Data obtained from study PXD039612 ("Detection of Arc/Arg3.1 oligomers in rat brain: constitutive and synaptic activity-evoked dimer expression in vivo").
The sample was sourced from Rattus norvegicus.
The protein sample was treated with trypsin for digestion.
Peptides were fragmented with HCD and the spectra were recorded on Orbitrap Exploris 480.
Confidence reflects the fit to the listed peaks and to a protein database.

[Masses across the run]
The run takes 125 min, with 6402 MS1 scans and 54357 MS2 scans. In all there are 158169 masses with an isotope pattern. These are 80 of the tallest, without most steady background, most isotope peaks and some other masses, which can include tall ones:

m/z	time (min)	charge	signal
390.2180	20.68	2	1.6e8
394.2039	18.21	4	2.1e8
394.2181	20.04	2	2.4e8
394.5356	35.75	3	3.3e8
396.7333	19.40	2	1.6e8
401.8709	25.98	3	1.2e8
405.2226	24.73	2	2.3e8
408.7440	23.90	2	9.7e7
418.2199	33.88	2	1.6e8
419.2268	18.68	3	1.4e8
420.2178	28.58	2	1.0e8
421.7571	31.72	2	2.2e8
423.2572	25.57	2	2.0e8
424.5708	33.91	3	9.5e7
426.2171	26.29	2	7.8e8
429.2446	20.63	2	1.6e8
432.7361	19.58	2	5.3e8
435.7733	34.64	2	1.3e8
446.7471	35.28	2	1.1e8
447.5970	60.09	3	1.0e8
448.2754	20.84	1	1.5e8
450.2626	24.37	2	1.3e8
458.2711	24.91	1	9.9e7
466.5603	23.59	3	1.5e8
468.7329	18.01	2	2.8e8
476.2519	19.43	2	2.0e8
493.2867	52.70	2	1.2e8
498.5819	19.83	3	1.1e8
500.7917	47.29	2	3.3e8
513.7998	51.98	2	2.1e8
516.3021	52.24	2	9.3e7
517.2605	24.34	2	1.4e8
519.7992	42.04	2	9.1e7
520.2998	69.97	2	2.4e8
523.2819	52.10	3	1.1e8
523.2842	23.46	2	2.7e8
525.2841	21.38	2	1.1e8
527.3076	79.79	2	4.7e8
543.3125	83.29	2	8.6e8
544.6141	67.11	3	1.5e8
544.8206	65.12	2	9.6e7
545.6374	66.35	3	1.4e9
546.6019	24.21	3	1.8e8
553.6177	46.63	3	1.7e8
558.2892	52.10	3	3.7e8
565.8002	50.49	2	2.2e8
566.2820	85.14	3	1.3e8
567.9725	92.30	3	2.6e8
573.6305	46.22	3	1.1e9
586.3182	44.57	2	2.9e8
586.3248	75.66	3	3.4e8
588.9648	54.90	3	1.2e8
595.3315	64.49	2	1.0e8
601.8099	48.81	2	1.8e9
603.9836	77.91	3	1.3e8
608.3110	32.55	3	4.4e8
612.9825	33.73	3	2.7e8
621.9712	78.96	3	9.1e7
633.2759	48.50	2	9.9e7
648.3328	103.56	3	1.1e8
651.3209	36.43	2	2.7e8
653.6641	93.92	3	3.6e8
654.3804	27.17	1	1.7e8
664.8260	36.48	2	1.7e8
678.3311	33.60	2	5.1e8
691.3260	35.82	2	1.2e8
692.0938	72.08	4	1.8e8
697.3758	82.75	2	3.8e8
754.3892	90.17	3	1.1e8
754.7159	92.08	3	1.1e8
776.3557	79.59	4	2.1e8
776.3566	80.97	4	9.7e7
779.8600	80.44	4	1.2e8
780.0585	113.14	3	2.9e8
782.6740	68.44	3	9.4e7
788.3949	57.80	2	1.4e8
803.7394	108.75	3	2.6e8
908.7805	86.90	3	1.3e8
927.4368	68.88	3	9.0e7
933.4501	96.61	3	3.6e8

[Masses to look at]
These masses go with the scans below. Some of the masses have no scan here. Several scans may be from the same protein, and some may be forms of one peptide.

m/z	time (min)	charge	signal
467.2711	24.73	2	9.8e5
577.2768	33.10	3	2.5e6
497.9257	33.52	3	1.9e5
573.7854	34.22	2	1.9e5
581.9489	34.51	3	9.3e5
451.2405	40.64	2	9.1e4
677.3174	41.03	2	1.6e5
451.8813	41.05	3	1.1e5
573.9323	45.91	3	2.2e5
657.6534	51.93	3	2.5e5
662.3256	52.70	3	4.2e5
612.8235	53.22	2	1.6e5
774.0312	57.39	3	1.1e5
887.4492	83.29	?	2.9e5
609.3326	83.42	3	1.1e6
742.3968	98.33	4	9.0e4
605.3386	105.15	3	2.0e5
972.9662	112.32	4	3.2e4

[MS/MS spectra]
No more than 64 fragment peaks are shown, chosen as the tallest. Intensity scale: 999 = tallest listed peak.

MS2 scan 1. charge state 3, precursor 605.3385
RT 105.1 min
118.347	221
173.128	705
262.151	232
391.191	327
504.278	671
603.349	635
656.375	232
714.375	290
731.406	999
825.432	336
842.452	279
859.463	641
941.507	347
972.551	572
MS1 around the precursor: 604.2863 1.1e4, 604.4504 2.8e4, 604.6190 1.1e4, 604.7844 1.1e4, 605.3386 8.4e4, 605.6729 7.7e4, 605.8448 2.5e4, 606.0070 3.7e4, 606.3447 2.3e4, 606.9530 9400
Plausible peptides:
- TVNLDSLVLQQVLESR, fairly confident
Protein: Gasdermin E (Gsdme, F1MAG0)
Peak assignments: a2 = 173.13; y2 = 262.15; y3 = 391.19; y4 = 504.28; y5 = 603.35; y6-17 = 714.38; y6 = 731.41; b8-17 = 825.43; b8 = 842.45; y7 = 859.46; y8 = 972.55

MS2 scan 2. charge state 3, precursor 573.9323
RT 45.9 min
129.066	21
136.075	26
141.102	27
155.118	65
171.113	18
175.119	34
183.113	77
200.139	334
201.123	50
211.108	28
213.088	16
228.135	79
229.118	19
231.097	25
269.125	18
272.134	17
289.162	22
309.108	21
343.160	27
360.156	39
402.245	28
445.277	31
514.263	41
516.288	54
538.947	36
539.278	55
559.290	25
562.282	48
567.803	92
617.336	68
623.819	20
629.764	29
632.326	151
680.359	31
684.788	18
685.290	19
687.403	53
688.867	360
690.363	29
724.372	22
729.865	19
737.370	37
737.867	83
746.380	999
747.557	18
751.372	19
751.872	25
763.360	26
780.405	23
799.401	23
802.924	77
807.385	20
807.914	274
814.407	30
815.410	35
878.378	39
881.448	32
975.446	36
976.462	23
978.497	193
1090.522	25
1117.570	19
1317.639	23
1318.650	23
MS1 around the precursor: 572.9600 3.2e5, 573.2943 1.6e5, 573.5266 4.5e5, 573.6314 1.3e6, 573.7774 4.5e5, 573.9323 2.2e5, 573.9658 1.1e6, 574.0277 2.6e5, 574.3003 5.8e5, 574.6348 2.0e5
Plausible peptides:
- NSLPFDAPDSSQEGQK, leaning
- NLSPFDAPDSSQEGQK, doubtful
The peaks leave doubt about the order of one residue pair.
Protein: Hyccin PI4KA lipid kinase complex subunit 2 (Hycc2, A0ABK0LQQ4), if the peptide is right
Peak assignments, taking the likeliest candidate: b5 = 559.29; y7 = 763.36; y8 = 878.38; y9 = 975.45

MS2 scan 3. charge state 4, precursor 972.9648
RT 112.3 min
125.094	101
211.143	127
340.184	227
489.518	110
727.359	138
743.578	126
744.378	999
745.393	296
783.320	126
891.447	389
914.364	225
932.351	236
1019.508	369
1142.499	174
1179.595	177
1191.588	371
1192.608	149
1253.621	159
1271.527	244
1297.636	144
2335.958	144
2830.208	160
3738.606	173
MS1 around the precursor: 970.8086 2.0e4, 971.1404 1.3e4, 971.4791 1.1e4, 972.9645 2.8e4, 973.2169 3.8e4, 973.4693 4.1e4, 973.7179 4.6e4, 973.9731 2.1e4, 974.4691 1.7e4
Plausible peptides:
- VTEDENDEPIEIPSEDDGTVLLSTVTAQFPGAC[Carbamidomethyl]GLR[Methyl], doubtful
Protein: TAR DNA-binding protein 43 (Tardbp, A0A8I6GLU8), if the peptide is right
Peak assignments: int PI = 211.14; int EPI = 340.18; y7-17 = 727.36; y7 = 744.38; y8 = 891.45; b8 = 932.35; y9 = 1019.51; b10 = 1142.50; y11 = 1191.59; b11 = 1271.53

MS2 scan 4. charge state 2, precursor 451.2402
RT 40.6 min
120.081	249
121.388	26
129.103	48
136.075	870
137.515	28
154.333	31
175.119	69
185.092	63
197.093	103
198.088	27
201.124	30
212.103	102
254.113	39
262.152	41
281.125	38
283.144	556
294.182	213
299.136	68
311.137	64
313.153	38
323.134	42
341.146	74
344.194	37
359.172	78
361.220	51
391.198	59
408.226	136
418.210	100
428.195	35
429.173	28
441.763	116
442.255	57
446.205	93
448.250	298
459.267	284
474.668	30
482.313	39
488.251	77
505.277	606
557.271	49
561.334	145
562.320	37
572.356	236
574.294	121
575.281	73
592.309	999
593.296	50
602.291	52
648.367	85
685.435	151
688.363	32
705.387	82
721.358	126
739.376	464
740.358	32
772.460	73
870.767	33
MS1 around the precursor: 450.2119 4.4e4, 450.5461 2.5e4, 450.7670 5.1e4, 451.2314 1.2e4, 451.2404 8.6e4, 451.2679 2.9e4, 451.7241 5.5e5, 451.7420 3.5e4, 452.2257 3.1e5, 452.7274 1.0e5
Plausible peptides:
- VN[Ammonia-loss]GSLSVSR, tentative
Protein: Protein phosphatase 1E (Ppm1e, Q80Z30), if the peptide is right
Peak assignments: y1 = 175.12; b2 = 197.09; b3 = 254.11; y2 = 262.15; a4 = 313.15; b4-18 = 323.13; b4 = 341.15; y3-17 = 344.19; y3 = 361.22; y4 = 448.25; y5 = 561.33; y6 = 648.37; y7-17 = 688.36; y7 = 705.39

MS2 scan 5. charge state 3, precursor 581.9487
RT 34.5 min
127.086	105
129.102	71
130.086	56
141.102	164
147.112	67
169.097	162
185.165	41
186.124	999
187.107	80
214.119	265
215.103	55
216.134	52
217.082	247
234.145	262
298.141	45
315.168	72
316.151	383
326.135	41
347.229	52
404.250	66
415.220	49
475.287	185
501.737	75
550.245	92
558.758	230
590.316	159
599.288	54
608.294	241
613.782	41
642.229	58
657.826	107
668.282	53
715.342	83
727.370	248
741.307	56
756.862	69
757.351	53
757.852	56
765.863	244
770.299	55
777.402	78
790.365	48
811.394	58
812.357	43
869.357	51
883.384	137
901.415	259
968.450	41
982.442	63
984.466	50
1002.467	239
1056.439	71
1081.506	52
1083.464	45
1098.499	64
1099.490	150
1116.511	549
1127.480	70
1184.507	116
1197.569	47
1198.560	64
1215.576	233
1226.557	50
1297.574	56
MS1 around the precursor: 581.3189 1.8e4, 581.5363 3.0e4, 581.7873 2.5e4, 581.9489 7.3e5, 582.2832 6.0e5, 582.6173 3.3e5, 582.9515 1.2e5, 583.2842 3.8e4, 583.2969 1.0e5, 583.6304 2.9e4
Plausible peptides:
- NVTDVVNTC[Propionamide]HDAGISK, fairly confident
Protein: RNA-splicing ligase RtcB homolog (Rtcb, Q6AYT3)
Peak assignments: y1-18 = 129.10; y1-17 = 130.09; y1 = 147.11; a2 = 186.12; int DV-28 = 187.11; b2 = 214.12; int DV = 215.10; y2-18 = 216.13; int TD = 217.08; y2 = 234.15; b3-17 = 298.14; b3 = 315.17; int VTD = 316.15; y3 = 347.23; y4 = 404.25; int VTDV = 415.22; y5 = 475.29; y9^2 = 501.74; y10-17^2 = 550.25; y10^2 = 558.76; y6 = 590.32; y11-18^2 = 599.29; y11^2 = 608.29; y12^2 = 657.83; y13^2 = 715.34; y7 = 727.37; y14-18^2 = 756.86; y14-17^2 = 757.35; y14-17^2 M+1 = 757.85; y14^2 = 765.86; b15-18^2 = 790.37; y8 = 901.42; y9-18 = 984.47; y9 = 1002.47; y10-18 = 1098.50; y10-17 = 1099.49; y10 = 1116.51; y11-18 = 1197.57; y11-17 = 1198.56; y11 = 1215.58

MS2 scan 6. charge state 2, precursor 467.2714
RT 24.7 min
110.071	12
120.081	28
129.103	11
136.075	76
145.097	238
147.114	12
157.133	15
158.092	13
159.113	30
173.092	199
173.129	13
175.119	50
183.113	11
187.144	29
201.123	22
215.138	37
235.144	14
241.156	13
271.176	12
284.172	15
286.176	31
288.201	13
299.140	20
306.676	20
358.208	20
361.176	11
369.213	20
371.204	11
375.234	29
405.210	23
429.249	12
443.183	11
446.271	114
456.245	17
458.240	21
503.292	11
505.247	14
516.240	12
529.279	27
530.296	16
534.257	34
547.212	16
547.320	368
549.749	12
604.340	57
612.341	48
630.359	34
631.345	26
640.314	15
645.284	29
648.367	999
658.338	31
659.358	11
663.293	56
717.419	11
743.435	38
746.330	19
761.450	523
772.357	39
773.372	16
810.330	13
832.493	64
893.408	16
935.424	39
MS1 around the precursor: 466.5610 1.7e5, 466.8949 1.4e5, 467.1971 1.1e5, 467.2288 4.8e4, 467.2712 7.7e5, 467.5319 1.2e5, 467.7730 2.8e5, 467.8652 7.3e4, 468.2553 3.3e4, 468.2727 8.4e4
Plausible peptides:
- TAITTASIR, confident
Protein: Hyccin PI4KA lipid kinase complex subunit 2 (Hycc2, A0ABK0LQQ4)
Peak assignments: a2 = 145.10; y1-17 = 158.09; b2 = 173.09; int SI-28 = 173.13; y1 = 175.12; int SI-18 = 183.11; int IT-28 = 187.14; int SI = 201.12; int IT = 215.14; y2-17 = 271.18; b3 = 286.18; y2 = 288.20; y3-17 = 358.21; b4-18 = 369.21; y3 = 375.23; y4-17 = 429.25; y4 = 446.27; y5-17 = 530.30; y5 = 547.32; y6-18 = 630.36; y6-17 = 631.35; y6 = 648.37; y7-18 = 743.44; y7 = 761.45; y8 = 832.49

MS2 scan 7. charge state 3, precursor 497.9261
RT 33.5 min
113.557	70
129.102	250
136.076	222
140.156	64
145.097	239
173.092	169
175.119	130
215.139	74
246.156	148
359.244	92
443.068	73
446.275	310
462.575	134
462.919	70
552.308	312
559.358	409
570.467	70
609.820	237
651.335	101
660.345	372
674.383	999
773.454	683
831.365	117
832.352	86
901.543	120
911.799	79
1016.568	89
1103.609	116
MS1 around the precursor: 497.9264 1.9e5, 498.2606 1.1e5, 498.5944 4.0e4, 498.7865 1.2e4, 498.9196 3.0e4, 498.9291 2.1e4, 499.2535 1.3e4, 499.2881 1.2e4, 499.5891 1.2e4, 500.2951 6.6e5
Plausible peptides:
- ATTDSDKVDLSIAR, confident
Protein: Fibrinogen beta chain (Fgb, P14480)
Peak assignments: a2 = 145.10; b2 = 173.09; y1 = 175.12; y2 = 246.16; y3 = 359.24; y4 = 446.28; y10^2 = 552.31; y5 = 559.36; y11^2 = 609.82; y12-18^2 = 651.34; y12^2 = 660.35; y6 = 674.38; y7 = 773.45; y8 = 901.54; y9 = 1016.57; y10 = 1103.61

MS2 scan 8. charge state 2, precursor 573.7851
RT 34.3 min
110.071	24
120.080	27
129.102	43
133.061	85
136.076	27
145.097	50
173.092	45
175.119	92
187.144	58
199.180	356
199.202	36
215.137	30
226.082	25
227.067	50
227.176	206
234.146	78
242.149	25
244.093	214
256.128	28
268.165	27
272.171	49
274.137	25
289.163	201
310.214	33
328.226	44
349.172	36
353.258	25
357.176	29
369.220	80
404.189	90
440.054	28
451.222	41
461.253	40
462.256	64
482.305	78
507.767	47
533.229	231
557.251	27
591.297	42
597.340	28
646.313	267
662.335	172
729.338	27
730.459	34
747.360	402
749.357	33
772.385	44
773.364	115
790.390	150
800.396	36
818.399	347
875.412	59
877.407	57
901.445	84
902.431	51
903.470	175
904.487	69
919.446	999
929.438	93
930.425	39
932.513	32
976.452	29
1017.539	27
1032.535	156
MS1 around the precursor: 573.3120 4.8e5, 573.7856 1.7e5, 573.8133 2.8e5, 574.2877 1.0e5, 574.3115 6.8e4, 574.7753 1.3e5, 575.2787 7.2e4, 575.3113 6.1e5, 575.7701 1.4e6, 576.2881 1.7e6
Plausible peptides:
- DQIQAELDSK, confident
Protein: Sorting nexin 7 (Snx7, F7EXP7)
Peak assignments: y1-18 = 129.10; b2-18 = 226.08; b2-17 = 227.07; y2 = 234.15; b2 = 244.09; y3 = 349.17; b3 = 357.18; y4 = 462.26; y5 = 591.30; y6 = 662.34; y7-18 = 772.39; y7-17 = 773.36; y7 = 790.39; y8 = 903.47

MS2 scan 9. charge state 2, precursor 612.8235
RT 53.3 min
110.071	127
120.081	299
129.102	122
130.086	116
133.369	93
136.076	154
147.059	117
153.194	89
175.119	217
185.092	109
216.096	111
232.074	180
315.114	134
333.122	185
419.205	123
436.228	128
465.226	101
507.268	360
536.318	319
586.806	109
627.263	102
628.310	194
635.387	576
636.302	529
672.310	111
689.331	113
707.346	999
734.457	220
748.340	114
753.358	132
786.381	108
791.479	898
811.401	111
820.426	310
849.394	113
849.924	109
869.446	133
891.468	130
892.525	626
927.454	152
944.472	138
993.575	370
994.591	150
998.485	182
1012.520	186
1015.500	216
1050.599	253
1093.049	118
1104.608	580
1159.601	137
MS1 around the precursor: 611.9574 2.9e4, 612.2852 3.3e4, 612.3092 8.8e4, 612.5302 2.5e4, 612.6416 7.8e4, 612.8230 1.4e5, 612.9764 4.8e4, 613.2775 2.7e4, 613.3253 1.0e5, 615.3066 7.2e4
Plausible peptides:
- C[Propionamide]GTTGVVTFIR, fairly confident
Protein: Protein phosphatase 1E (Ppm1e, Q80Z30)
Peak assignments: immonium F = 120.08; a1 = 147.06; y1 = 175.12; b2 = 232.07; b3-18 = 315.11; b3 = 333.12; y4 = 536.32; y5 = 635.39; b7 = 689.33; y6 = 734.46; y7 = 791.48; y8 = 892.53; y9 = 993.58; y10 = 1050.60

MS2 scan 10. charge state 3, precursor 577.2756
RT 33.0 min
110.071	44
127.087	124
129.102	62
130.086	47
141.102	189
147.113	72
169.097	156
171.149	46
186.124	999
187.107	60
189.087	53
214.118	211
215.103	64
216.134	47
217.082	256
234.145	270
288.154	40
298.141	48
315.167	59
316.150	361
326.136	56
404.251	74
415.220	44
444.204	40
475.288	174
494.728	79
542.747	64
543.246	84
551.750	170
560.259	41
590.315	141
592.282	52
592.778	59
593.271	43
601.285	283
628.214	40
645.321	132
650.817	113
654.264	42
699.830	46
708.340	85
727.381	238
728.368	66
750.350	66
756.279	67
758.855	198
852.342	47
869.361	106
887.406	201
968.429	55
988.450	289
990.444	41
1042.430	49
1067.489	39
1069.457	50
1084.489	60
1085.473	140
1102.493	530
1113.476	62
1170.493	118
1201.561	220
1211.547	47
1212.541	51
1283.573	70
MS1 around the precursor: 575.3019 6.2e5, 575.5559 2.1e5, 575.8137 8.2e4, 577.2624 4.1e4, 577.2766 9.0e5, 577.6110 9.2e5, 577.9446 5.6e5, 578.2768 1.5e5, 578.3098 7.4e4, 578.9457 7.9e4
Compared with scan 5, the neutral mass is about 14.02 Da lighter. Shared peaks include scan 5's b2, b3, y1, y2, y4, y5 and y6. Shifted by that mass, divided by the ion's charge: scan 5's y8 to 887.41, y9 to 988.45, y9^2 to 494.73, y10 to 1102.49, y10^2 to 551.75.
Plausible peptides:
- NVTDVVNTC[Carbamidomethyl]HDAGISK, confident
Protein: RNA-splicing ligase RtcB homolog (Rtcb, Q6AYT3)
Peak assignments: immonium H = 110.07; y1-18 = 129.10; y1-17 = 130.09; y1 = 147.11; a2 = 186.12; int DV-28 = 187.11; int TD-28 = 189.09; b2 = 214.12; int DV = 215.10; y2-18 = 216.13; int TD = 217.08; y2 = 234.15; b3-17 = 298.14; b3 = 315.17; int VTD = 316.15; y4 = 404.25; int VTDV = 415.22; y8^2 = 444.20; y5 = 475.29; y9^2 = 494.73; y10-18^2 = 542.75; y10-18^2 M+1 = 543.25; y10^2 = 551.75; y6 = 590.32; y11-18^2 = 592.28; y11-18^2 M+1 = 592.78; y11^2 = 601.29; y12^2 = 650.82; y14-17^2 = 750.35; y14^2 = 758.86; y8 = 887.41; y9 = 988.45; y10-18 = 1084.49; y10-17 = 1085.47; y10 = 1102.49; y11 = 1201.56

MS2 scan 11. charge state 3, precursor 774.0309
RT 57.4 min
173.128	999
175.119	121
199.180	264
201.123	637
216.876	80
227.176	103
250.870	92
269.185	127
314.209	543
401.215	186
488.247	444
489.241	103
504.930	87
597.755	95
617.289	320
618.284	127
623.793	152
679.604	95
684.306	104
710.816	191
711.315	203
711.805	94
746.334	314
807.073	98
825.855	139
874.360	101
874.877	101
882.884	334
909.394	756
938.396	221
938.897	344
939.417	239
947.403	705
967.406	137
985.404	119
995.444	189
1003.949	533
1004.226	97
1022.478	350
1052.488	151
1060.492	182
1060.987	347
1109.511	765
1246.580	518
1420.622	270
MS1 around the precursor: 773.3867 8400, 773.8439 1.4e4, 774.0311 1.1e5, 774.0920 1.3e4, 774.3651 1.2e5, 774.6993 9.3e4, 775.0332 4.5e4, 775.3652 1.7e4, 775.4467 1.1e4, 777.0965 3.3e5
Plausible peptides:
- SLLLENTEC[Propionamide]HSIYEESPER, fairly confident
Protein: WD repeat domain 47 (Wdr47, G3V9M3)
Peak assignments: a2 = 173.13; y1 = 175.12; int LL-28 = 199.18; b2 = 201.12; int LL = 227.18; b3 = 314.21; y3 = 401.22; y4 = 488.25; y5 = 617.29; y10^2 = 623.79; y11^2 = 710.82; y11^2 M+1 = 711.32; y6 = 746.33; y13^2 = 825.86; y14-17^2 = 874.36; y14^2 = 882.88; y7 = 909.39; y15-18^2 = 938.40; y15-17^2 = 938.90; y15^2 = 947.40; y16-17^2 = 995.44; y16^2 = 1003.95; y8 = 1022.48; y17^2 = 1060.49; y17^2 M+1 = 1060.99; y9 = 1109.51; y10 = 1246.58; y11 = 1420.62

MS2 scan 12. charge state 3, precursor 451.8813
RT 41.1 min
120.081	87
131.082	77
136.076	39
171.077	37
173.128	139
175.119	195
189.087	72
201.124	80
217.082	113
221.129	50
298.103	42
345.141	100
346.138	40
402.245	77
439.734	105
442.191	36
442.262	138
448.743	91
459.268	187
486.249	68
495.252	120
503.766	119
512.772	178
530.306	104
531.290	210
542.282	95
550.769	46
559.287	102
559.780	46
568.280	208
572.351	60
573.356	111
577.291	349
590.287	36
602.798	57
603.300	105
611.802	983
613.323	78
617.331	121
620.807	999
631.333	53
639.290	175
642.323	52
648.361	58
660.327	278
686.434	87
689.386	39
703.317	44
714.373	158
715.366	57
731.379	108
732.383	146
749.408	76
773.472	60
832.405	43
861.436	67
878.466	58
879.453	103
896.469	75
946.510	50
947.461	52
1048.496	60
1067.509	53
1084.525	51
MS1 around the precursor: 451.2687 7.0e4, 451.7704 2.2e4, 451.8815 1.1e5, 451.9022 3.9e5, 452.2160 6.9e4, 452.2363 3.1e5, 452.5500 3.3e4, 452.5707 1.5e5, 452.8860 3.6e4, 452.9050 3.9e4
Plausible peptides:
- SAFTDTAEENIR, confident
Protein: Sorting nexin 7 (Snx7, F7EXP7)
Peak assignments: immonium F = 120.08; a2 = 131.08; y1 = 175.12; y3 = 402.25; y4 = 531.29; y5-18 = 642.32; y5 = 660.33; y6 = 731.38; y7 = 832.41; y8 = 947.46; y9 = 1048.50

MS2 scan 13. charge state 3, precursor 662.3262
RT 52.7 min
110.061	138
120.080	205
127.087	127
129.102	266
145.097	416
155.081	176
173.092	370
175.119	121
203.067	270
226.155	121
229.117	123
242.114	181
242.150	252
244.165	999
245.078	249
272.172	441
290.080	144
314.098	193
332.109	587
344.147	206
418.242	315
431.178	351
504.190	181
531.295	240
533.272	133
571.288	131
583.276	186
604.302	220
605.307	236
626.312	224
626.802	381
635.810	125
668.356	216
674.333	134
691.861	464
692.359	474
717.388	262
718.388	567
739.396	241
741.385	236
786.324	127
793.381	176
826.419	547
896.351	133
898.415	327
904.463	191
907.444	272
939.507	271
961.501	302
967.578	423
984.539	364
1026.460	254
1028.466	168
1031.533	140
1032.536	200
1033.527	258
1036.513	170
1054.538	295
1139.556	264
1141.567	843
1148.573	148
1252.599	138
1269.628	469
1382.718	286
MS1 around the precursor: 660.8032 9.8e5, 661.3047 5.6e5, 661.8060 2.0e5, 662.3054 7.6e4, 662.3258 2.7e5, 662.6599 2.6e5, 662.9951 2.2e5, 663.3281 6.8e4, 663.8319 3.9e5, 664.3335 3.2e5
Plausible peptides:
- ATSDEVLQSDLSAHC[Propionamide]IPK, leaning
Protein: Protein phosphatase 1E (Ppm1e, Q80Z30), if the peptide is right
Peak assignments: y1-18 = 129.10; a2 = 145.10; b2-18 = 155.08; b2 = 173.09; int SD = 203.07; y2-18 = 226.16; int EV = 229.12; b3-18 = 242.11; int LQ = 242.15; y2 = 244.17; int DE = 245.08; int SDE-18 = 314.10; int SDE = 332.11; int DEV = 344.15; int SDEV = 431.18; b5 = 504.19; y4 = 531.30; y10^2 = 571.29; y11-18^2 = 626.31; y11-17^2 = 626.80; y5 = 668.36; y12^2 = 691.86; y12^2 M+1 = 692.36; y6 = 739.40; y13^2 = 741.39; y7 = 826.42; y8 = 939.51; b10-18 = 1028.47; y9-18 = 1036.51; y9 = 1054.54; y10 = 1141.57; y11-17 = 1252.60; y11 = 1269.63; y12 = 1382.72

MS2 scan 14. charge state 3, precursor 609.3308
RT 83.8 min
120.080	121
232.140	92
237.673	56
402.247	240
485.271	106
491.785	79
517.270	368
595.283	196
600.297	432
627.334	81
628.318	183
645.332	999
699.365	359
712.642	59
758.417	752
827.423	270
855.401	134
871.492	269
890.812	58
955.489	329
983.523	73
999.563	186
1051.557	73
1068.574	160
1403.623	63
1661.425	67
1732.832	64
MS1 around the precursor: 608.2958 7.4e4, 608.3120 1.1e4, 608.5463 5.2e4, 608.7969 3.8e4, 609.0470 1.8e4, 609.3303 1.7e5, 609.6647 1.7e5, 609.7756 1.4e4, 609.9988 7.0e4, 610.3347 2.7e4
Plausible peptides:
- KQEVDVQQLIQDAVGR, confident
Protein: Gasdermin E (Gsdme, F1MAG0)
Peak assignments: b2-18^2 = 120.08; y2 = 232.14; y4 = 402.25; b4 = 485.27; y5 = 517.27; b5 = 600.30; y6 = 645.33; b6 = 699.37; y7 = 758.42; b7 = 827.42; y8 = 871.49; b8 = 955.49; y9 = 999.56; b9-17 = 1051.56; b9 = 1068.57

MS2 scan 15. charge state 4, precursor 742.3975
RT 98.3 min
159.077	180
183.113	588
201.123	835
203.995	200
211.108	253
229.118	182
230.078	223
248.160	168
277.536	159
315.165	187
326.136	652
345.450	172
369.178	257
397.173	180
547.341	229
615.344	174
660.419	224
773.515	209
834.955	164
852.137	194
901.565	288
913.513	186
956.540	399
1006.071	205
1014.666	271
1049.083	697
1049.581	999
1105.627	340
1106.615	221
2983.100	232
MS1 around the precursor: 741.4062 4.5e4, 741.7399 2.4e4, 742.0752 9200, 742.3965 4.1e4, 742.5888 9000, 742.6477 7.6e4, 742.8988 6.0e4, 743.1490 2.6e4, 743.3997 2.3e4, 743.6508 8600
Plausible peptides:
- EVDAGGDLISVSHLNDSDKLQLLSLVTK, fairly confident
Protein: Gasdermin E (Gsdme, F1MAG0)
Peak assignments: a2 = 201.12; b2-18 = 211.11; b2 = 229.12; int ND = 230.08; y2 = 248.16; b3-18 = 326.14; b4-18 = 397.17; y5 = 547.34; y6 = 660.42; y7 = 773.52; y8 = 901.57; y9 = 1014.67; y19^2 = 1049.08; y19^2 M+1 = 1049.58; y20^2 = 1105.63

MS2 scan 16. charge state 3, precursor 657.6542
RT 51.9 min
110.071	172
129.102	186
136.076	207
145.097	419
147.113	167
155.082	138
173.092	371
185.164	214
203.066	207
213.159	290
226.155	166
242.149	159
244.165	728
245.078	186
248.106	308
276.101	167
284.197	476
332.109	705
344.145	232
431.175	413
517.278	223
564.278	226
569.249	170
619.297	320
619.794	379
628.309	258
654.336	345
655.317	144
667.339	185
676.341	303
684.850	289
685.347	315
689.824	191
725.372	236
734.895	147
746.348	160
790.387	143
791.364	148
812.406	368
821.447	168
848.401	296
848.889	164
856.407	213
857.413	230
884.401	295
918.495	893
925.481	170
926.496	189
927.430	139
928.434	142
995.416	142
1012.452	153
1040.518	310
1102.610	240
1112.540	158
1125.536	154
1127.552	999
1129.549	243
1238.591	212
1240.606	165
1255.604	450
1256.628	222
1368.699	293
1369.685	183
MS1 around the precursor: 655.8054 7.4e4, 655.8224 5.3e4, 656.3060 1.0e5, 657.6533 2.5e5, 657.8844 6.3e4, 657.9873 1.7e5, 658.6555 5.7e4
Plausible peptides:
- ATSDEVLQSDLSAHC[Carbamidomethyl]IPK, confident
Protein: Protein phosphatase 1E (Ppm1e, Q80Z30)
Peak assignments: immonium H = 110.07; y1-18 = 129.10; a2 = 145.10; y1 = 147.11; b2-18 = 155.08; b2 = 173.09; int VL-28 = 185.16; int SD = 203.07; int VL = 213.16; y2-18 = 226.16; int LQ = 242.15; y2 = 244.17; int DE = 245.08; int SDE = 332.11; int DEV = 344.15; int SDEV = 431.18; y4 = 517.28; y10^2 = 564.28; y11-18^2 = 619.30; y11-17^2 = 619.79; y11^2 = 628.31; y5 = 654.34; y12-17^2 = 676.34; y12^2 = 684.85; y12^2 M+1 = 685.35; y6 = 725.37; y14-17^2 = 790.39; y7 = 812.41; y15^2 = 856.41; y8 = 925.48; y9 = 1040.52; y10 = 1127.55; y11-17 = 1238.59; y11 = 1255.60; y12 = 1368.70

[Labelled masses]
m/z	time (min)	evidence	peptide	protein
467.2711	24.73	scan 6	TAITTASIR	Hycc2
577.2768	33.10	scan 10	NVTDVVNTC[Carbamidomethyl]HDAGISK	Rtcb
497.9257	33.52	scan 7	ATTDSDKVDLSIAR	Fgb
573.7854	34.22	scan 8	DQIQAELDSK	Snx7
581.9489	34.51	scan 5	NVTDVVNTC[Propionamide]HDAGISK	Rtcb
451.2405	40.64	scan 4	VN[Ammonia-loss]GSLSVSR (only a guess)	Ppm1e, if the peptide is right
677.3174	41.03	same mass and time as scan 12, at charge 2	SAFTDTAEENIR	Snx7
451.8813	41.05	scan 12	SAFTDTAEENIR	Snx7
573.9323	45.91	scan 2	NSLPFDAPDSSQEGQK (uncertain)	Hycc2, if the peptide is right
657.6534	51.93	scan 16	ATSDEVLQSDLSAHC[Carbamidomethyl]IPK	Ppm1e
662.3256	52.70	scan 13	ATSDEVLQSDLSAHC[Propionamide]IPK (uncertain)	Ppm1e, if the peptide is right
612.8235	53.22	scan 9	C[Propionamide]GTTGVVTFIR	Ppm1e
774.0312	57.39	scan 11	SLLLENTEC[Propionamide]HSIYEESPER	Wdr47
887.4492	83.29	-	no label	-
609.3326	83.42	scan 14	KQEVDVQQLIQDAVGR	Gsdme
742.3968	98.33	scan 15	EVDAGGDLISVSHLNDSDKLQLLSLVTK	Gsdme
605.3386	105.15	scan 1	TVNLDSLVLQQVLESR	Gsdme
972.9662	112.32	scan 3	VTEDENDEPIEIPSEDDGTVLLSTVTAQFPGAC[Carbamidomethyl]GLR[Methyl] (only a guess)	Tardbp, if the peptide is right

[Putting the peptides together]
- Scans 1, 14 and 15: 3 peptides of Gasdermin E (Gsdme, F1MAG0). These scans cover residues 12-39 and 120-151 of its 513 residues.
- Scans 8 and 12: 2 peptides of Sorting nexin 7 (Snx7, F7EXP7). These scans cover residues 460-469 and 518-529 of its 558 residues.
- Scans 9 and 16: 2 peptides of Protein phosphatase 1E (Ppm1e, Q80Z30). These scans cover residues 165-182 and 325-335 of its 750 residues. Scans 4 and 13 may belong here too.